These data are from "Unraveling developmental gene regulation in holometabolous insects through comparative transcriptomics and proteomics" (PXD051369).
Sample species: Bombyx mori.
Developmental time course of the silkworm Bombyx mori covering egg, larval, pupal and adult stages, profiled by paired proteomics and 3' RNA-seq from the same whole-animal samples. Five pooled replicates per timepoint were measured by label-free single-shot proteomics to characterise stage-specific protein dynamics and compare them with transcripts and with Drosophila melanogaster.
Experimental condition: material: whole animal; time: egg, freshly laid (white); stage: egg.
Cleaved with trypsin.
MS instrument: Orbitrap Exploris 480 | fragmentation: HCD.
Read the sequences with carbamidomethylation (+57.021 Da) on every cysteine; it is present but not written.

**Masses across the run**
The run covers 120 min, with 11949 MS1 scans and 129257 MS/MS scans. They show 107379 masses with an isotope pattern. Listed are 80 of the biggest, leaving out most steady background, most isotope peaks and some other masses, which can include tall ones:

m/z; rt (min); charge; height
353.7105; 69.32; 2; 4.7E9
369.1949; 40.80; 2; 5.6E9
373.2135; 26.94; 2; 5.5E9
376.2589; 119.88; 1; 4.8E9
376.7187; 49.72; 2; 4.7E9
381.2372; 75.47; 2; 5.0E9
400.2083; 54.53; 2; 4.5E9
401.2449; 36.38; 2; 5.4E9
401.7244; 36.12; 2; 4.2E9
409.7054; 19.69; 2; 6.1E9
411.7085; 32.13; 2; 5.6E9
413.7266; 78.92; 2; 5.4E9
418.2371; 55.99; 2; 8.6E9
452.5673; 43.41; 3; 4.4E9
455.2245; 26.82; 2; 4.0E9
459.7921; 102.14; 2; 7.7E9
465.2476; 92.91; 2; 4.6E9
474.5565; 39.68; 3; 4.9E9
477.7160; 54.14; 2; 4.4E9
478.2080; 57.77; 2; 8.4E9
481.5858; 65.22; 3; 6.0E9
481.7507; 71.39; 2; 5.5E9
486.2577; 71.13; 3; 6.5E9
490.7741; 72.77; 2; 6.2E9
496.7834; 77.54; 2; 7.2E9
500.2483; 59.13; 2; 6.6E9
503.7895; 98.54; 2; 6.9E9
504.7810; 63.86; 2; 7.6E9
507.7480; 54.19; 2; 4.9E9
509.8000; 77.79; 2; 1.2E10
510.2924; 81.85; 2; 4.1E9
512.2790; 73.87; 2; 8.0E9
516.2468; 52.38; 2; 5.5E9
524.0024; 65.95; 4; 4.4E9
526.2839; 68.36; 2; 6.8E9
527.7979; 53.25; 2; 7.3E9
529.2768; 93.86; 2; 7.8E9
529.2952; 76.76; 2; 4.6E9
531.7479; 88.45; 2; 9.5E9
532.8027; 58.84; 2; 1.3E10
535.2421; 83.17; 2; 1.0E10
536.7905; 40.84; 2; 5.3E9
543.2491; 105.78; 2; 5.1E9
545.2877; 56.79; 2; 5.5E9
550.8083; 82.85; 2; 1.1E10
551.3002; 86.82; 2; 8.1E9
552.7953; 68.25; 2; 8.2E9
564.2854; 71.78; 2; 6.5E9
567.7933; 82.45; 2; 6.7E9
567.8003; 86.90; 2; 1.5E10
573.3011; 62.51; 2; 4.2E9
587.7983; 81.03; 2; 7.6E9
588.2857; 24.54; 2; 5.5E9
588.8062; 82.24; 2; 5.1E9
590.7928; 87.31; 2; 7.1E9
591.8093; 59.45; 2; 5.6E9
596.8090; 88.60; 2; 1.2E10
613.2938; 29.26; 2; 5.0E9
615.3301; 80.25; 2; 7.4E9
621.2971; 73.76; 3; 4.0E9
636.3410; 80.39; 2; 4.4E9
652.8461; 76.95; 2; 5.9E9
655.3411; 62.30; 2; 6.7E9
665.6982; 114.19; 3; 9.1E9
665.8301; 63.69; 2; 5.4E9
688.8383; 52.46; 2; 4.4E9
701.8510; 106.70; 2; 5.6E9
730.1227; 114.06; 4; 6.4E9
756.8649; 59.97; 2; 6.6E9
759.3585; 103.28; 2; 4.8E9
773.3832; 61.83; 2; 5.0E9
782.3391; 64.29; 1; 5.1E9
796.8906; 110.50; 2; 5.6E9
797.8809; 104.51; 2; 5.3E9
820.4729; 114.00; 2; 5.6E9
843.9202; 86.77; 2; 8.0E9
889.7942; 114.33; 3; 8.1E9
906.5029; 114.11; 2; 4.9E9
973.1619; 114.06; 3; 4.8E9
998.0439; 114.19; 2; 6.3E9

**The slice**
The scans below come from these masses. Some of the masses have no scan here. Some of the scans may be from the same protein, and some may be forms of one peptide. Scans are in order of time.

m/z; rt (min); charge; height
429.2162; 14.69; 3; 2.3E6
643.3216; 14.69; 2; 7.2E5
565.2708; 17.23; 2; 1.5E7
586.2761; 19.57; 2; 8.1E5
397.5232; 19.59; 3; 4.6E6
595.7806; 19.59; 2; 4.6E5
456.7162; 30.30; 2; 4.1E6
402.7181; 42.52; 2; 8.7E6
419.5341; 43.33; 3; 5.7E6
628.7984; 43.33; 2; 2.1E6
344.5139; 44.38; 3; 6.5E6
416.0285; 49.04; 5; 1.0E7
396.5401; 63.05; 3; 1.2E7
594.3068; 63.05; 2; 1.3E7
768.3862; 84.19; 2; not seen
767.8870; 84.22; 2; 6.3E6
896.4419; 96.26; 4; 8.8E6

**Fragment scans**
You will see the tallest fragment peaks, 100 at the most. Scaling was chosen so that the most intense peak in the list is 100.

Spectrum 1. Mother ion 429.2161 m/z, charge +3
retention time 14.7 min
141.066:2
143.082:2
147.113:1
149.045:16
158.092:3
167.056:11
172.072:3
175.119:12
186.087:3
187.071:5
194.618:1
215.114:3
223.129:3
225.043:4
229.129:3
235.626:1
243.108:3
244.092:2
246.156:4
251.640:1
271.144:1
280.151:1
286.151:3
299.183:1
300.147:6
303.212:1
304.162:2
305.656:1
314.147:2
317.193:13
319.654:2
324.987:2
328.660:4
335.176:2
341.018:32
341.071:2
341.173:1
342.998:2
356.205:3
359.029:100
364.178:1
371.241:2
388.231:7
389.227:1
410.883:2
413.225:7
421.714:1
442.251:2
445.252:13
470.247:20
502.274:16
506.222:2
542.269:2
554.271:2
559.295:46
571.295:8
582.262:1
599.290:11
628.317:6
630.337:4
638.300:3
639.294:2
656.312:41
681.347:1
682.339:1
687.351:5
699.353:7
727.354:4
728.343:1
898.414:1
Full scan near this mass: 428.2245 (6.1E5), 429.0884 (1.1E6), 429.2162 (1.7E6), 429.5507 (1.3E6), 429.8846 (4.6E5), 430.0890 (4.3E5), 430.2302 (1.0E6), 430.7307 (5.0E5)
Likeliest peptide: RAAGGGEGAGGGAAAR
Confidence: 99%
Runners-up: nothing close
From: Tetratricopeptide SHNi-TPR domain-containing protein (A0A8R2ALJ9)
Marked peaks:
559.30 y7
656.31 b8
470.25 b6
502.27 y6
445.25 y5
317.19 y3
175.12 y1
599.29 b7
571.30 a7
413.23 b5
699.35 a9
388.23 y4
628.32 a8
300.15 b7(2+)
687.35 y9
187.07 internal GE
727.35 b9
630.34 y8
246.16 y2
328.66 b8(2+)
158.09 y1-17
229.13 y2-17
638.30 b8-18
356.21 b4
172.07 internal GGG
223.13 y5(2+)
186.09 internal AGG
243.11 internal AGGG
442.25 a6
319.65 b8-18(2+)
244.09 internal GGE
143.08 internal AA
542.27 y7-17
251.64 y6(2+)
299.18 b3
280.15 y7(2+)
364.18 b9(2+)
194.62 y4(2+)
582.26 b7-17
898.41 b12
235.63 b6(2+)

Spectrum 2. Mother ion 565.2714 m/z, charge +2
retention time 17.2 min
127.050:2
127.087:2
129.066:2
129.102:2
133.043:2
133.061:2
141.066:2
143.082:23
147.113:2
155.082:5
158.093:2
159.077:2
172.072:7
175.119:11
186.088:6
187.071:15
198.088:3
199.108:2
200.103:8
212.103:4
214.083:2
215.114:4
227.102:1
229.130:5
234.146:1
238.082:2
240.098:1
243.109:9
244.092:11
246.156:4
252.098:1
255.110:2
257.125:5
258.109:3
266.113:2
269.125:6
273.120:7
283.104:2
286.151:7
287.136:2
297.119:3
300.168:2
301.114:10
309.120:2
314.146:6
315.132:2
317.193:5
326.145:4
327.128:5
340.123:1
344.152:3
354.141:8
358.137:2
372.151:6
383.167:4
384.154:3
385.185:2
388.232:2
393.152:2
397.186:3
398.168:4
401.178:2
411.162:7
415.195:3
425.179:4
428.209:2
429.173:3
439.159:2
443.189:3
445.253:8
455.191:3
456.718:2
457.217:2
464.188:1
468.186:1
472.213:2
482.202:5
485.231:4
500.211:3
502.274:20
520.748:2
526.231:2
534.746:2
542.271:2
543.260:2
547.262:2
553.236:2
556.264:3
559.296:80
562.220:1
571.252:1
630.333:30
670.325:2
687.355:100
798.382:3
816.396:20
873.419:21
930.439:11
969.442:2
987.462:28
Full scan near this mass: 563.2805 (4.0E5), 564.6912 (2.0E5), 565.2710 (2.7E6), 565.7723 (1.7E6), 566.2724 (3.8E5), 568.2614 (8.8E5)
Compared with scan 1, the neutral mass is about 156.10 Da lighter. Recurring here: that scan's y2, y3, y4, y5, y6, y7, y8 and y9. Moved by the same mass: that scan's b3 to 143.08 (b2 here), b4 to 200.10 (b3 here), b5 to 257.13 (b4 here), b6 to 314.15 (b5 here), b7 to 443.19 (b6 here).
Likeliest peptide: AAGGGEGAGGGAAAR
Confidence: 99%
Runners-up: nothing close
From: Tetratricopeptide SHNi-TPR domain-containing protein (A0A8R2ALJ9)
Marked peaks:
687.36 y9
559.30 y7
630.33 y8
987.46 y13
143.08 b2
873.42 y11
816.40 y10
502.27 y6
187.07 internal GE
175.12 y1
244.09 internal GGE
930.44 y12
301.11 internal GGGE
243.11 internal AGGG
445.25 y5
200.10 b3
172.07 internal GGG
286.15 a5
186.09 internal AGG
314.15 b5
257.13 b4
317.19 y3
482.20 b7-18
229.13 y2-17
485.23 y13-18(2+)
425.18 b6-18
246.16 y2
556.26 p-18(2+)
415.20 a6
798.38 y10-18
500.21 b7
258.11 internal EGA
443.19 b6
553.24 b8-18
158.09 y1-17
388.23 y4
472.21 a7
300.17 y3-17
129.07 internal AG
670.33 y9-17
428.21 y11-18(2+)
456.72 y12-18(2+)
159.08 internal GE-28
520.75 y14-18(2+)
542.27 y7-17
315.13 internal GEGA
240.10 internal EGA-18
571.25 b8

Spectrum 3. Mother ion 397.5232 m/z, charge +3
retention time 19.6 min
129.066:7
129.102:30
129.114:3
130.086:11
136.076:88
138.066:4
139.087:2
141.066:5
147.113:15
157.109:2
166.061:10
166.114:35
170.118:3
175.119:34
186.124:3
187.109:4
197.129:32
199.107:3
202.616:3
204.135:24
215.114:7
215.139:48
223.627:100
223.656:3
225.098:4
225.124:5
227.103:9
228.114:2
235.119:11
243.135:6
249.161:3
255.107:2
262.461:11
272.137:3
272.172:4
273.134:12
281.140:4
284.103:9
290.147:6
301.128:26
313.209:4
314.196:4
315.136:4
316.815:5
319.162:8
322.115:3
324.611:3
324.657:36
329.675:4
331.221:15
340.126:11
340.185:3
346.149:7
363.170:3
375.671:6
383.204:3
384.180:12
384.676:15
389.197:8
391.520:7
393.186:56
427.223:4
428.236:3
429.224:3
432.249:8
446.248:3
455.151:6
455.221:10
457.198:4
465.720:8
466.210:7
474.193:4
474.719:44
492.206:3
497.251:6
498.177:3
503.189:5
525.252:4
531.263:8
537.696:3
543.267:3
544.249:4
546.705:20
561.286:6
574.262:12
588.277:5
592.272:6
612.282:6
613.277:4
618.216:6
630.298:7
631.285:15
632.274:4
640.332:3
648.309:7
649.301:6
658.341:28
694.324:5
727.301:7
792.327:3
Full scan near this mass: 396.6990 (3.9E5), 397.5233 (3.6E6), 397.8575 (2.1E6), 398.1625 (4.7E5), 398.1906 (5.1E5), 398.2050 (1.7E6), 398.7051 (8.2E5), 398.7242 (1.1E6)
Likeliest peptide: ELYHSDDRR
Confidence: 99%
Runners-up: nothing close
From: Tetratricopeptide SHNi-TPR domain-containing protein (A0A8R2ALJ9)
Marked peaks:
223.63 y3(2+)
136.08 Imm-Y
393.19 y6(2+)
215.14 a2
474.72 y7(2+)
324.66 y5(2+)
166.11 y2(2+)
175.12 y1
301.13 internal YH
331.22 y2
384.68 y6-17(2+)
631.29 y5-17
273.13 internal YH-28
384.18 y6-18(2+)
340.13 internal HSD
262.46 y6(3+)
531.26 y8(2+)
215.11 y3-17(2+)
727.30 b6-18
391.52 p-18(3+)
466.21 y7-17(2+)
648.31 y5
455.15 internal HSDD
612.28 b5-18
243.14 b2
316.82 y7(3+)
225.12 b2-18
503.19 internal YHSD
225.10 internal HS
313.21 y2-18
474.19 internal SDDR
314.20 y2-17
525.25 b4-18
281.14 y4(2+)
544.25 y4-17
446.25 y3
322.12 internal HSD-18
429.22 y3-17
428.24 y3-18
543.27 y4-18
129.11 Imm-R
272.14 internal DR
157.11 y1-18

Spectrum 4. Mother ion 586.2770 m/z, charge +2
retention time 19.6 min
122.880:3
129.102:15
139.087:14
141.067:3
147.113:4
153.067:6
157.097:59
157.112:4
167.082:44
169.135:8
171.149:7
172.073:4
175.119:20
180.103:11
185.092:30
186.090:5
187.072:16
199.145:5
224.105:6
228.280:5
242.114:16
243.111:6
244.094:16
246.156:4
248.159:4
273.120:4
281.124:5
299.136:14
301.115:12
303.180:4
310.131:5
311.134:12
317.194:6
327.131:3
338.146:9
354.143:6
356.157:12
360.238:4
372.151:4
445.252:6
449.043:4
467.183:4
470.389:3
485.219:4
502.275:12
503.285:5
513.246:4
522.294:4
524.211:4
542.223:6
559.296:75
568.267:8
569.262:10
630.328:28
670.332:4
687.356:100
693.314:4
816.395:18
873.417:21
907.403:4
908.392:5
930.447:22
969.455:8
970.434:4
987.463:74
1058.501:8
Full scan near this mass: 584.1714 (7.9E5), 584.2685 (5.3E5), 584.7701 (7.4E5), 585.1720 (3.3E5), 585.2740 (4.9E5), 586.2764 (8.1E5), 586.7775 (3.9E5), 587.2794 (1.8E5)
Compared with scan 2, this peptide measures about 42.01 Da heavier. Recurring here: that scan's y6, y7, y8, y9, y10, y11, y12 and y13. Shifted by that mass: scan 2's b2 to 185.09, b3 to 242.11, b4 to 299.14, b5 to 356.16, b7 to 542.22.
Likeliest peptide: (+42.01)-AAGGGEGAGGGAAAR
Confidence: 80%
Runners-up: something else - 20%
From: Tetratricopeptide SHNi-TPR domain-containing protein (A0A8R2ALJ9), if the peptide is right
Marked peaks:
687.36 y9
559.30 y7
987.46 y13
157.10 a2
167.08 b2-18
185.09 b2
630.33 y8
930.45 y12
873.42 y11
175.12 y1
816.40 y10
187.07 internal GE
242.11 b3
244.09 internal GGE
299.14 b4
356.16 b5
502.28 y6
301.12 internal GGGE
338.15 b5-18
1058.50 y14
969.46 y13-18
445.25 y5
224.11 b3-18
317.19 y3
542.22 b7
243.11 internal AGGG
281.12 b4-18
908.39 b13-18
970.43 y13-17
172.07 internal GGG
524.21 b7-18
246.16 y2
670.33 y9-17

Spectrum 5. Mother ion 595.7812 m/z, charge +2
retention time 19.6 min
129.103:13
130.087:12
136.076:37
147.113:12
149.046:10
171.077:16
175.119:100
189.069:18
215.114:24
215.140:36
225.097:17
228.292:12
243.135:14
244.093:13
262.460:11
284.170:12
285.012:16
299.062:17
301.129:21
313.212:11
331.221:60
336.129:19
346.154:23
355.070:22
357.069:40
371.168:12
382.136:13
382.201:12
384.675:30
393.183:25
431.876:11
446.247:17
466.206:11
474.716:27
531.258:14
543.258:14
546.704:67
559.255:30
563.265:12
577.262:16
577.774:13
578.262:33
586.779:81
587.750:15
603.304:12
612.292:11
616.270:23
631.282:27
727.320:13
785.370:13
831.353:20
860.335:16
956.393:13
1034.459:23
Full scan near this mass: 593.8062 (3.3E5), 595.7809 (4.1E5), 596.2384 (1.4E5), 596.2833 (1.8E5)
Same neutral mass as scan 3, at another charge and at about the same time. Shared peaks include that scan's b2, y1, y2, y3, y6(2+), y7(2+) and y8(2+).
Likeliest peptide: ELYHSDDRR
Confidence: 99%
Runners-up: nothing close
From: Tetratricopeptide SHNi-TPR domain-containing protein (A0A8R2ALJ9)
Marked peaks:
175.12 y1
586.78 p-18(2+)
331.22 y2
136.08 Imm-Y
215.14 a2
384.68 y6-17(2+)
474.72 y7(2+)
631.28 y5-17
393.18 y6(2+)
301.13 internal YH
225.10 internal HS
446.25 y3
860.34 b7
531.26 y8(2+)
243.14 b2
543.26 b4
785.37 y6
466.21 y7-17(2+)
313.21 y2-18

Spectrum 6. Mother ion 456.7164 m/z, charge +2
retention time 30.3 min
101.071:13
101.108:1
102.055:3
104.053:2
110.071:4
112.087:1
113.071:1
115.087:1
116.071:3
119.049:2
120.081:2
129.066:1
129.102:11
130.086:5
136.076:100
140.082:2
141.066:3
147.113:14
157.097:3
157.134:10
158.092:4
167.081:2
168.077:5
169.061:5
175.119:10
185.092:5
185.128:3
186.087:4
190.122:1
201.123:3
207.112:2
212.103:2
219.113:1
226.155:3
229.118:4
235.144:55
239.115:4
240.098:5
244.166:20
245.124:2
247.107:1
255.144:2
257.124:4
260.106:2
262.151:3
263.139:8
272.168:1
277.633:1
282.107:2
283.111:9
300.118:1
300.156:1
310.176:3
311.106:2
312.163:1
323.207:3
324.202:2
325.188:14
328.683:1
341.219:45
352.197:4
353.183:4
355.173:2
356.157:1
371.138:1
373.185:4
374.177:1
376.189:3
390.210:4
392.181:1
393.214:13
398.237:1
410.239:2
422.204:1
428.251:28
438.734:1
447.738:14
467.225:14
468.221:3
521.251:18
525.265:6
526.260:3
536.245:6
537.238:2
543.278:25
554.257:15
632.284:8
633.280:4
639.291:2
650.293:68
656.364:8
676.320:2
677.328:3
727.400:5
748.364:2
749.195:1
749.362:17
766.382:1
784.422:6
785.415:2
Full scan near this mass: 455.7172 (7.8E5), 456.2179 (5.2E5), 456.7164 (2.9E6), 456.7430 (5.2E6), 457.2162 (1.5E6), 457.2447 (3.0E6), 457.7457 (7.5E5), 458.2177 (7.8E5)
Likeliest peptide: YVEMQSR
Confidence: 99%
Runners-up: nothing close
From: Eukaryotic translation initiation factor 3 subunit K (Q1HPS4)
Marked peaks:
136.08 Imm-Y
650.29 y5
235.14 a2
521.25 y4
749.36 y6
101.07 Imm-Q
175.12 y1
263.14 b2
632.28 y5-18
229.12 internal VE
390.21 y3
158.09 y1-17
373.19 y3-17
262.15 y2
201.12 internal VE-28
102.06 Imm-E
104.05 Imm-M
260.11 internal MQ
112.09 Imm-R-17
392.18 b3
Probably mixed in: QGAIDSPPK/2 at m/z 456.74, with y1 147.11, b2 186.09, y2 244.17, b3 257.12, y3 341.22, y4 428.25, y5 543.28, y6 656.36, y7 727.40, y8 784.42

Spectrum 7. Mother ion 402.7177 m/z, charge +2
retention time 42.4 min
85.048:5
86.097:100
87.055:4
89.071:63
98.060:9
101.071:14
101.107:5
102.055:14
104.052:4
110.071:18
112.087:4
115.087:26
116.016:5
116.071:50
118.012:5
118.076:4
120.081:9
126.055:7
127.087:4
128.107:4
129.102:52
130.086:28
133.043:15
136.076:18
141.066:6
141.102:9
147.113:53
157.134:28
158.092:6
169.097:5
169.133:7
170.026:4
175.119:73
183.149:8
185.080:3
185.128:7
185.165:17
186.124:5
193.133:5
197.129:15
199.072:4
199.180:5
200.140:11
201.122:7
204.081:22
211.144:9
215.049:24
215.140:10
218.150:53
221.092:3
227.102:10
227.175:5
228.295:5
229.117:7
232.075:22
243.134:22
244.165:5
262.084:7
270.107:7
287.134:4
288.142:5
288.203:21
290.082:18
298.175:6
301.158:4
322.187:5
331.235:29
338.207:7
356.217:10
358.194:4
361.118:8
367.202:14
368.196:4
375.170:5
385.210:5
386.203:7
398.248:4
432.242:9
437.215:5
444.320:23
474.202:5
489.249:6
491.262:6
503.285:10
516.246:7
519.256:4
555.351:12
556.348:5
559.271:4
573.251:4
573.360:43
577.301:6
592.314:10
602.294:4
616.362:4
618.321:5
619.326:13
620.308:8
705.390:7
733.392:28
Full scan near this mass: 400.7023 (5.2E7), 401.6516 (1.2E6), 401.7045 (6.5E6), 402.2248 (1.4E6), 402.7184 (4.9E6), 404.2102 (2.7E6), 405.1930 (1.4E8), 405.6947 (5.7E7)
Likeliest peptide: ACELLAK
Confidence: 99%
Runners-up: nothing close
From: Tetratricopeptide SHNi-TPR domain-containing protein (A0A8R2ALJ9)
Marked peaks:
86.10 Imm-L/I
218.15 y2
147.11 y1
129.10 y1-18
573.36 y5
331.24 y3
130.09 y1-17
733.39 y6
444.32 y4
232.08 b2
204.08 a2
133.04 Imm-C(cam)
102.06 Imm-E
367.20 y6(2+)
555.35 y5-18
200.14 y2-18
356.22 internal ELL
361.12 b3
201.12 y2-17
338.21 internal ELL-18
516.25 internal CELL
101.11 Imm-K
474.20 b4
358.19 y6-18(2+)

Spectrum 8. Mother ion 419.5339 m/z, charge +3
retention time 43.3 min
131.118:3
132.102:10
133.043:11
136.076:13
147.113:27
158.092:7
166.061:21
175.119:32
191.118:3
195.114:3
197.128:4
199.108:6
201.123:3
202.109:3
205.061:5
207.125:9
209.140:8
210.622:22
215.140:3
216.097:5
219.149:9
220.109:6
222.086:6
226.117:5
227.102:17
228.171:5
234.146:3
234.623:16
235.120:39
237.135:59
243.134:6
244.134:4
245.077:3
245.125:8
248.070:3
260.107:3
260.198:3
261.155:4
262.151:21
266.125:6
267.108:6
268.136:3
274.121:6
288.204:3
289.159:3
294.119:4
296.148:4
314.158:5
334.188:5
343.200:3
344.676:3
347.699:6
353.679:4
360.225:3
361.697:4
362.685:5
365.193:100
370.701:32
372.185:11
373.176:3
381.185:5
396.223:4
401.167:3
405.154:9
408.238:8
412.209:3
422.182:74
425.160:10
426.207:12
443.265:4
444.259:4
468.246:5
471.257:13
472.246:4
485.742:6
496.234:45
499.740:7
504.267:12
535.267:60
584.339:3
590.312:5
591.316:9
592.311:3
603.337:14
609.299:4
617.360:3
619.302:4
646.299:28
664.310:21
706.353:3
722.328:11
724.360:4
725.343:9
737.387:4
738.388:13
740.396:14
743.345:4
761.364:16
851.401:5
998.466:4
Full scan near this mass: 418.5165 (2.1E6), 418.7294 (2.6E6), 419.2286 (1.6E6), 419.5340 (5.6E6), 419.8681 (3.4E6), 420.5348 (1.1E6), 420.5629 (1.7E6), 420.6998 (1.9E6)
Likeliest peptide: VHQMPELCSR
Confidence: 99%
Runners-up: nothing close
From: Eukaryotic translation initiation factor 3 subunit K (Q1HPS4)
Marked peaks:
365.19 b3
422.18 y3
535.27 y4
237.14 b2
496.23 b4
175.12 y1
646.30 y5-18
262.15 y2
664.31 y5
227.10 internal PE
761.36 y6
133.04 Imm-C(cam)
722.33 b6
405.15 y3-17
245.13 y2-17
209.14 a2
158.09 y1-17
274.12 internal LC
199.11 internal PE-28
243.13 internal EL
266.13 internal HQ
381.19 y6(2+)
743.35 y6-18
260.11 internal QM
268.14 y4(2+)
248.07 internal CS
215.14 internal EL-28

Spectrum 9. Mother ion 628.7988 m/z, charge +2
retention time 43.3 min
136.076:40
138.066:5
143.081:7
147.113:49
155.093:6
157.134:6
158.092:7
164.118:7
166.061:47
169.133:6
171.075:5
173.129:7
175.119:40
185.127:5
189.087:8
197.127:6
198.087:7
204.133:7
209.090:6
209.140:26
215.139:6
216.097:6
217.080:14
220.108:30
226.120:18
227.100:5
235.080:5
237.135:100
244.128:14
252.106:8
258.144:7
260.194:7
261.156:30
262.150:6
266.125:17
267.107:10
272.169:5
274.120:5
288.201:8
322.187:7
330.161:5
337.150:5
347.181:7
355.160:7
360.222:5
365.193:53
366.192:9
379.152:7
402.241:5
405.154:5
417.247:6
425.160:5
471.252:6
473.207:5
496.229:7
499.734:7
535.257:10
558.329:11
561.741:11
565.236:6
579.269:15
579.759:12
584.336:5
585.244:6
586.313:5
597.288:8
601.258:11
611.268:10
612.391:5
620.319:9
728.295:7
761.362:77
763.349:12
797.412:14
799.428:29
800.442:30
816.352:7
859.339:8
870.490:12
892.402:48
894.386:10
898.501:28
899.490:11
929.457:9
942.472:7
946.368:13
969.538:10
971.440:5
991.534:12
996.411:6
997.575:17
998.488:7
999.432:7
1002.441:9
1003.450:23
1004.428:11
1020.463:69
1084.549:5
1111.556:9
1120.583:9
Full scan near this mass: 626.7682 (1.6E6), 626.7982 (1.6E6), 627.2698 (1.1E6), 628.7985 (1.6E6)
Same neutral mass as scan 8, in a different charge state and at about the same time. Recurring here: scan 8's b2, b3, b4, y1, y2 and y6.
Likeliest peptide: VHQMPELCSR
Confidence: 99%
Runners-up: nothing close
From: Eukaryotic translation initiation factor 3 subunit K (Q1HPS4)
Marked peaks:
237.14 b2
761.36 y6
1020.46 y8
365.19 b3
892.40 y7
175.12 y1
209.14 a2
579.27 y9(2+)
1002.44 y8-18
158.09 y1-17
347.18 b3-18
496.23 b4
262.15 y2
405.15 y3-17

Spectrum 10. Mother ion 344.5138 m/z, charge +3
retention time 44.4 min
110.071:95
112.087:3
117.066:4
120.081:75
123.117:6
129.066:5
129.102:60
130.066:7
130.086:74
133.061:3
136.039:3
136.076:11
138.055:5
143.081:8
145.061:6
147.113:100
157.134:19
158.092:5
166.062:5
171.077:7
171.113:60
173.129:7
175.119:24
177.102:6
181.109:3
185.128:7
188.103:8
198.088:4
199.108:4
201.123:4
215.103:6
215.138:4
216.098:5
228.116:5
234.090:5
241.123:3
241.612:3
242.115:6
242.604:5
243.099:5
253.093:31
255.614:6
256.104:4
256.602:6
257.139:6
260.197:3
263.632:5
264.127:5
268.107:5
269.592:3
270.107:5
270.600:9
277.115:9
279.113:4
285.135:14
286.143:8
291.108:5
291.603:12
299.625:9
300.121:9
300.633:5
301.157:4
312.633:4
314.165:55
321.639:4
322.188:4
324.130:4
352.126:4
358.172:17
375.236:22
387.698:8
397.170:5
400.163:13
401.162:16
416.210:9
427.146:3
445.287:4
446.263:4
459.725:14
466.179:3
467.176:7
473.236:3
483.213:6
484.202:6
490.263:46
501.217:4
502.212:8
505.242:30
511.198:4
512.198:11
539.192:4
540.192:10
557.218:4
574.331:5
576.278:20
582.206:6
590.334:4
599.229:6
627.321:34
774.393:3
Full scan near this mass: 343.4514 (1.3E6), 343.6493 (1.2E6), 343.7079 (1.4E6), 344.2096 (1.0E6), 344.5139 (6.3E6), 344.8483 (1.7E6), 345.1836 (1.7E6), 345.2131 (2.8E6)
Likeliest peptide: ISGFHDSIR
Confidence: 99%
Runners-up: nothing close
From: Eukaryotic translation initiation factor 3 subunit K (Q1HPS4)
Marked peaks:
110.07 Imm-H
120.08 Imm-F
314.17 y5(2+)
490.26 y4
627.32 y5
175.12 y1
375.24 y3
459.73 y8(2+)
400.16 internal FHD
416.21 y7(2+)
387.70 y6(2+)
173.13 a2
158.09 y1-17
201.12 b2
774.39 y6
112.09 Imm-R-17
473.24 y4-17

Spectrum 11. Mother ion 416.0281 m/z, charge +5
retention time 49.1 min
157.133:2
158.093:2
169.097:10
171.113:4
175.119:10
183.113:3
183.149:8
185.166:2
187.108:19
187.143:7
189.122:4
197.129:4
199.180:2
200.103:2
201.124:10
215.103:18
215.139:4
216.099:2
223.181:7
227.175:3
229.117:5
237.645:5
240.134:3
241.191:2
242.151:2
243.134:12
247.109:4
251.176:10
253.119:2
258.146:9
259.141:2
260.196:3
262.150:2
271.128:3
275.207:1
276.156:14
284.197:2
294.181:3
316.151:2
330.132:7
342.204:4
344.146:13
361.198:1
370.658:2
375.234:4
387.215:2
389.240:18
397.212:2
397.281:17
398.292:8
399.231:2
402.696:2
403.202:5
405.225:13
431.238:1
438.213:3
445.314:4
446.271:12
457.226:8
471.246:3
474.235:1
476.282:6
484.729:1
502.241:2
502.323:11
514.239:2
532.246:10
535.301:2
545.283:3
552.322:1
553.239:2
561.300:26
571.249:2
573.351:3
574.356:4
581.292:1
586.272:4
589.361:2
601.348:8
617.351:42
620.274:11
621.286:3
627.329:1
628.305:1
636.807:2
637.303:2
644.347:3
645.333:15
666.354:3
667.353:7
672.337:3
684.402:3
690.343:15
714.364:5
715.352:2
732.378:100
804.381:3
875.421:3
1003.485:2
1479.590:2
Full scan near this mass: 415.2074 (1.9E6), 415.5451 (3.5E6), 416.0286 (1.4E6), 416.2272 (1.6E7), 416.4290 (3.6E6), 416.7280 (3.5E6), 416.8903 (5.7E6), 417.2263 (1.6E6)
Likeliest peptide: no peptide assigned
Some peaks fit a peptide that may have been co-isolated: GALGAACVNHFK/3 at m/z 415.55, with b3 242.15, y2 294.18, y3 431.24, y4 545.28, y5 644.35, y6 804.38, y7 875.42

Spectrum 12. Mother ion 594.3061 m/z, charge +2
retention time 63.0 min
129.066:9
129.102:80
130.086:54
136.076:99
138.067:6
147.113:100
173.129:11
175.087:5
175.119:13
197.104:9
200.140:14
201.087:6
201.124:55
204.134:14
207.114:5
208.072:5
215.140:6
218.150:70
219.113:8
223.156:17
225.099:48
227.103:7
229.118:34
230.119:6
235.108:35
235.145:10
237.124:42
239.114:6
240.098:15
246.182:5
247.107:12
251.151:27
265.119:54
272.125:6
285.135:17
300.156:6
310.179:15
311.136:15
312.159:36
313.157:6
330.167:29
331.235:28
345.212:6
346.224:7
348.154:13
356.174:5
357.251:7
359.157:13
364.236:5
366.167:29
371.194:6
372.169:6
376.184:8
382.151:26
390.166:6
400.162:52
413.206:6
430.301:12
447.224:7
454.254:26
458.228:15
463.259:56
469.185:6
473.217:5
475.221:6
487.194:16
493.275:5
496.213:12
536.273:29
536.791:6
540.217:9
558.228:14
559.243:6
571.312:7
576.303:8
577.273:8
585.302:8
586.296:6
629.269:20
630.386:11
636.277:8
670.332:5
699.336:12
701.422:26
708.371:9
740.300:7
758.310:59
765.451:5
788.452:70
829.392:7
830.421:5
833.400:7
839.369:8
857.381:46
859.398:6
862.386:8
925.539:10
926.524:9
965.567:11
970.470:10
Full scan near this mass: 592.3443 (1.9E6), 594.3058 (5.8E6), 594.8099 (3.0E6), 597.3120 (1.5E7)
Likeliest peptide: DFHSAAEVLAK
Confidence: 99%
Runners-up: nothing close
From: Tetratricopeptide SHNi-TPR domain-containing protein (A0A8R2ALJ9)
Marked peaks:
147.11 y1
129.10 y1-18
788.45 y8
218.15 y2
758.31 b7
463.26 y9(2+)
201.12 y2-17
130.09 y1-17
400.16 b3
225.10 internal HS
857.38 b8
235.11 a2
229.12 internal EV
331.24 y3
701.42 y7
382.15 b3-18
454.25 y9-18(2+)
629.27 b6
285.14 internal FH
487.19 b4
558.23 b5
200.14 y2-18
359.16 internal SAAE
430.30 y4
630.39 y6
970.47 b9
540.22 b5-18
197.10 internal HS-28
585.30 p-18(2+)
839.37 b8-18
740.30 b7-18
371.19 internal AAEV
300.16 internal AEV
536.79 y10(2+)
469.19 b4-18
201.09 internal AE
272.13 internal AAE
372.17 a3

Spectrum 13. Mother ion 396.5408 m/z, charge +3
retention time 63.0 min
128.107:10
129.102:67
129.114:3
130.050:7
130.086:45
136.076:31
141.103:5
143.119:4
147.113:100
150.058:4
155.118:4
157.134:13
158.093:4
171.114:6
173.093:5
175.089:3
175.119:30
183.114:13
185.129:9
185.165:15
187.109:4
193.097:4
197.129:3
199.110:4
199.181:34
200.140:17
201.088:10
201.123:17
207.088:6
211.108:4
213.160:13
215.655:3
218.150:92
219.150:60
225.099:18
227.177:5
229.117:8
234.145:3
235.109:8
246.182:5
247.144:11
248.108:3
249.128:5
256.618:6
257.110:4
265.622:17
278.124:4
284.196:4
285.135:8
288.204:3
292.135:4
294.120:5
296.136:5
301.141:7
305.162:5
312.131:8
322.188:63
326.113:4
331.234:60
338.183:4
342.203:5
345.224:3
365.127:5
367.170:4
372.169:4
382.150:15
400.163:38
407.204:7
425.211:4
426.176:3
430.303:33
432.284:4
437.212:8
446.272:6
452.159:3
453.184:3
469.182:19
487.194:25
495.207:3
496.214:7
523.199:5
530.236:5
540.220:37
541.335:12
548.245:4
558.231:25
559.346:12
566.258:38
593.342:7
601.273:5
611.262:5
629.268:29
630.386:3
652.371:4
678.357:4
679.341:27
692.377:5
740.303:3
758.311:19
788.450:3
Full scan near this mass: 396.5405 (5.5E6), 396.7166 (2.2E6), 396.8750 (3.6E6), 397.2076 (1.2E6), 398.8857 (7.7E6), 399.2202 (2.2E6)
Same neutral mass as scan 12, in a different charge state and at about the same time. Recurring here: that scan's b6, b7, y1, y2, y3, y4, y6 and y8.
Likeliest peptide: DFHSAAEVLAK
Confidence: 99%
Runners-up: nothing close
From: Tetratricopeptide SHNi-TPR domain-containing protein (A0A8R2ALJ9)
Marked peaks:
147.11 y1
218.15 y2
129.10 y1-18
331.23 y3
130.09 y1-17
400.16 b3
540.22 b5-18
430.30 y4
629.27 b6
558.23 b5
487.19 b4
469.18 b4-18
758.31 b7
225.10 internal HS
201.12 y2-17
200.14 y2-18
382.15 b3-18
185.17 internal VL-28
157.13 internal LA-28
213.16 internal VL
559.35 y5
541.34 y5-18
201.09 internal AE
185.13 internal LA
285.14 internal FH
229.12 internal EV
235.11 a2
207.09 internal HS-18
173.09 internal AE-28
530.24 a5
342.20 internal EVL
601.27 a6
296.14 internal HSA
611.26 b6-18
372.17 a3
367.17 internal HSAA
278.12 internal HSA-18
211.11 internal EV-18
284.20 internal VLA
215.66 y4(2+)
630.39 y6
740.30 b7-18
788.45 y8

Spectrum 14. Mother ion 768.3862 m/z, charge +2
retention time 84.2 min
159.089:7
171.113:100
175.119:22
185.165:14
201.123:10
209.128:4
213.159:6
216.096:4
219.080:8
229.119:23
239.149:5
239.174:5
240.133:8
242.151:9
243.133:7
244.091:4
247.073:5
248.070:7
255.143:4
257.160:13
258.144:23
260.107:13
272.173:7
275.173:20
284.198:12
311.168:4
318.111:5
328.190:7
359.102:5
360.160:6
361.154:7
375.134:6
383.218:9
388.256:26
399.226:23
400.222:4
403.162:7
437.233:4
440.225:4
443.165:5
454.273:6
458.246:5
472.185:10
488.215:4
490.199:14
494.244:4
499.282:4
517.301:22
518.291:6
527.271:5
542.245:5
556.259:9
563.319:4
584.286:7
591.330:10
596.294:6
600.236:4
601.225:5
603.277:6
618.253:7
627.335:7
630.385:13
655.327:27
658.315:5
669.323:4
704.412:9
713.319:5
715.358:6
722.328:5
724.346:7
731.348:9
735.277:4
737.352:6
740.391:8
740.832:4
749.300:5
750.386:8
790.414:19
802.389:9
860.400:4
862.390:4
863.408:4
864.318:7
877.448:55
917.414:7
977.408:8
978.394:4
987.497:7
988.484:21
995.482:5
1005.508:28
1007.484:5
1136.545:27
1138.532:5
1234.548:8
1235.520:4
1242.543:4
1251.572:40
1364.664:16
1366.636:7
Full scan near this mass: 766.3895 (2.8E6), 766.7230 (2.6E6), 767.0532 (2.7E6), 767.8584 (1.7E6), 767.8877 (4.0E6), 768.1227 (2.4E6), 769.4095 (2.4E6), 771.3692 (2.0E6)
Likeliest peptide: AVLDMQSCLEIQK isolated at M+1
Confidence: 99%
Runners-up: nothing close
From: Tetratricopeptide SHNi-TPR domain-containing protein (A0A8R2ALJ9)
Marked peaks:
171.11 b2
877.45 y7
1251.57 y10
1005.51 y8
1136.55 y9
388.26 y3
258.14 y2-17
229.12 internal LD
399.23 b4
517.30 y4
988.48 y8-17
275.17 y2
790.41 y6
1364.66 y11
185.17 internal VL-28
490.20 internal SCLE
630.39 y5
257.16 y2-18
260.11 internal MQ
284.20 b3
201.12 internal LD-28
242.15 internal IQ
1234.55 y10-17
328.19 internal VLD
248.07 internal SC
987.50 y8-18
361.15 internal SCL
243.13 internal LE
360.16 internal LDM
213.16 internal VL
375.13 internal DMQ

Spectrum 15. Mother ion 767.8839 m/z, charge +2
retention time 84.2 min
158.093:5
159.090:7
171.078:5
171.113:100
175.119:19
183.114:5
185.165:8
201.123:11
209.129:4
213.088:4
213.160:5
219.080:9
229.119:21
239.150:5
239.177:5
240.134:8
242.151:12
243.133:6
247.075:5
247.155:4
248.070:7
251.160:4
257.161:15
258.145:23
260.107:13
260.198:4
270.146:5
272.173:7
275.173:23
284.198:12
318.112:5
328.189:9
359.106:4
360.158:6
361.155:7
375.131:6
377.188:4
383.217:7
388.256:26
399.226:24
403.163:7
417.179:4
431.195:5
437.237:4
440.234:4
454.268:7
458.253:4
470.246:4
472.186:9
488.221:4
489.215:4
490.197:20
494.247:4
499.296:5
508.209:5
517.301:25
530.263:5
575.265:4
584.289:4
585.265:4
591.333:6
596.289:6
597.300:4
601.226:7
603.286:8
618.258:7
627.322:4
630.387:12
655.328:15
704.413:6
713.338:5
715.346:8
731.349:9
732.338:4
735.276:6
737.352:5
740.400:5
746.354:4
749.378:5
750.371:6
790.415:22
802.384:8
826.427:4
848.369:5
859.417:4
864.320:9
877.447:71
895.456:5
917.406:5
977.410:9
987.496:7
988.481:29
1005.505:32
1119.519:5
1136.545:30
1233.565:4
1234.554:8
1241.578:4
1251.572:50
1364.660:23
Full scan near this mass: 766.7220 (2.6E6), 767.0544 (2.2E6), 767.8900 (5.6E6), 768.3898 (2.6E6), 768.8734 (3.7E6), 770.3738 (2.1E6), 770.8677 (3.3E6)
Likeliest peptide: AVLDMQSCLEIQK
Confidence: 99%
Runners-up: nothing close
From: Tetratricopeptide SHNi-TPR domain-containing protein (A0A8R2ALJ9)
Marked peaks:
171.11 b2
877.45 y7
1251.57 y10
1005.51 y8
1136.55 y9
988.48 y8-17
388.26 y3
517.30 y4
399.23 b4
275.17 y2
258.15 y2-17
1364.66 y11
790.42 y6
229.12 internal LD
490.20 internal SCLE
257.16 y2-18
260.11 internal MQ
630.39 y5
284.20 b3
242.15 internal IQ
201.12 internal LD-28
328.19 internal VLD
219.08 internal DM-28
185.17 internal VL-28
1234.55 y10-17
361.16 internal SCL
403.16 internal CLE
248.07 internal SC
987.50 y8-18
375.13 internal DMQ
243.13 internal LE
360.16 internal LDM
247.08 internal DM
213.16 internal VL
1119.52 y9-17
530.26 b5
494.25 y8-18(2+)
1233.57 y10-18
489.22 internal QSCL
488.22 internal LDMQ

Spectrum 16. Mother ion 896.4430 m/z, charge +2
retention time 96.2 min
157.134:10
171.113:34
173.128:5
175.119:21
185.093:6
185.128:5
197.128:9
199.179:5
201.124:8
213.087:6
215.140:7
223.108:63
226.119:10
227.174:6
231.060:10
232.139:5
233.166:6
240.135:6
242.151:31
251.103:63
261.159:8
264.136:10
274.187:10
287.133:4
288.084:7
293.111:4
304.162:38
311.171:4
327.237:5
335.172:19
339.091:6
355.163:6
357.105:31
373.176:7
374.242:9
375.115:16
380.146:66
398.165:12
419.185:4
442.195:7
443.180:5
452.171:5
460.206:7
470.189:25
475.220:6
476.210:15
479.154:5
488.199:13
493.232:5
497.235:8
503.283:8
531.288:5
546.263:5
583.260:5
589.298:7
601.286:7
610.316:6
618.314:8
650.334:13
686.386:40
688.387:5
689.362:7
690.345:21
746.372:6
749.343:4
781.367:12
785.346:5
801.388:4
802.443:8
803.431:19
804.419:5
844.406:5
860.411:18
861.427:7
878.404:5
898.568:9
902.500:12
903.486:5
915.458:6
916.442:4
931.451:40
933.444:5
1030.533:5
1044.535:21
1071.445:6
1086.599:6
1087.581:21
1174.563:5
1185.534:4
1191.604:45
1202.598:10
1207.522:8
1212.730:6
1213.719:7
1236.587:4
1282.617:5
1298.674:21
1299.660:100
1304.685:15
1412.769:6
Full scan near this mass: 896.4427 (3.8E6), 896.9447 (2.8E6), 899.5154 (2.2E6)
Likeliest peptide: DDGSLIFIANQDENIK
Confidence: 99%
Runners-up: nothing close
From: Eukaryotic translation initiation factor 3 subunit K (Q1HPS4)
Marked peaks:
1191.60 y10
931.45 y8
357.11 b4-18
470.19 b5-18
1044.54 y9
860.41 y7
375.12 b4
1304.69 y11
488.20 b5
231.06 b2
374.24 y3
503.28 y4
618.31 y5
288.08 b3
460.21 a5
601.29 b6
861.43 b8
746.37 y6
1174.56 b11

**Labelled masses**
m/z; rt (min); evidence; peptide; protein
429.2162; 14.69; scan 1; RAAGGGEGAGGGAAAR; Tetratricopeptide SHNi-TPR domain-containing protein (A0A8R2ALJ9)
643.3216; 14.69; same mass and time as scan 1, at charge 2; RAAGGGEGAGGGAAAR; Tetratricopeptide SHNi-TPR domain-containing protein (A0A8R2ALJ9)
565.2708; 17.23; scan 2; AAGGGEGAGGGAAAR; Tetratricopeptide SHNi-TPR domain-containing protein (A0A8R2ALJ9)
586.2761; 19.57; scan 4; (+42.01)-AAGGGEGAGGGAAAR (uncertain); Tetratricopeptide SHNi-TPR domain-containing protein (A0A8R2ALJ9), if the peptide is right
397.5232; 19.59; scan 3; ELYHSDDRR; Tetratricopeptide SHNi-TPR domain-containing protein (A0A8R2ALJ9)
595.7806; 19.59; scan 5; ELYHSDDRR; Tetratricopeptide SHNi-TPR domain-containing protein (A0A8R2ALJ9)
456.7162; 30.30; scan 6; YVEMQSR; Eukaryotic translation initiation factor 3 subunit K (Q1HPS4)
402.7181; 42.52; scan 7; ACELLAK; Tetratricopeptide SHNi-TPR domain-containing protein (A0A8R2ALJ9)
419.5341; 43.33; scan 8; VHQMPELCSR; Eukaryotic translation initiation factor 3 subunit K (Q1HPS4)
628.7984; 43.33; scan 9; VHQMPELCSR; Eukaryotic translation initiation factor 3 subunit K (Q1HPS4)
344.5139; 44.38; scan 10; ISGFHDSIR; Eukaryotic translation initiation factor 3 subunit K (Q1HPS4)
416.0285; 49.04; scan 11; no label; -
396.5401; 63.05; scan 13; DFHSAAEVLAK; Tetratricopeptide SHNi-TPR domain-containing protein (A0A8R2ALJ9)
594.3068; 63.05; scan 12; DFHSAAEVLAK; Tetratricopeptide SHNi-TPR domain-containing protein (A0A8R2ALJ9)
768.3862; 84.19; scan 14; AVLDMQSCLEIQK isolated at M+1; Tetratricopeptide SHNi-TPR domain-containing protein (A0A8R2ALJ9)
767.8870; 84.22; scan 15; AVLDMQSCLEIQK; Tetratricopeptide SHNi-TPR domain-containing protein (A0A8R2ALJ9)
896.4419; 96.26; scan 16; DDGSLIFIANQDENIK; Eukaryotic translation initiation factor 3 subunit K (Q1HPS4)

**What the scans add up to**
- Scans 1, 2, 3, 5, 7, 12, 13, 14 and 15: 6 peptides of Tetratricopeptide SHNi-TPR domain-containing protein (A0A8R2ALJ9). These scans cover residues 27-44, 199-214 and 237-258 of its 408 residues. Scan 4 may belong here too.
- Scans 6, 8, 9, 10 and 16: 4 peptides of Eukaryotic translation initiation factor 3 subunit K (Q1HPS4). These scans cover residues 34-40, 123-141 and 183-198 of its 218 residues.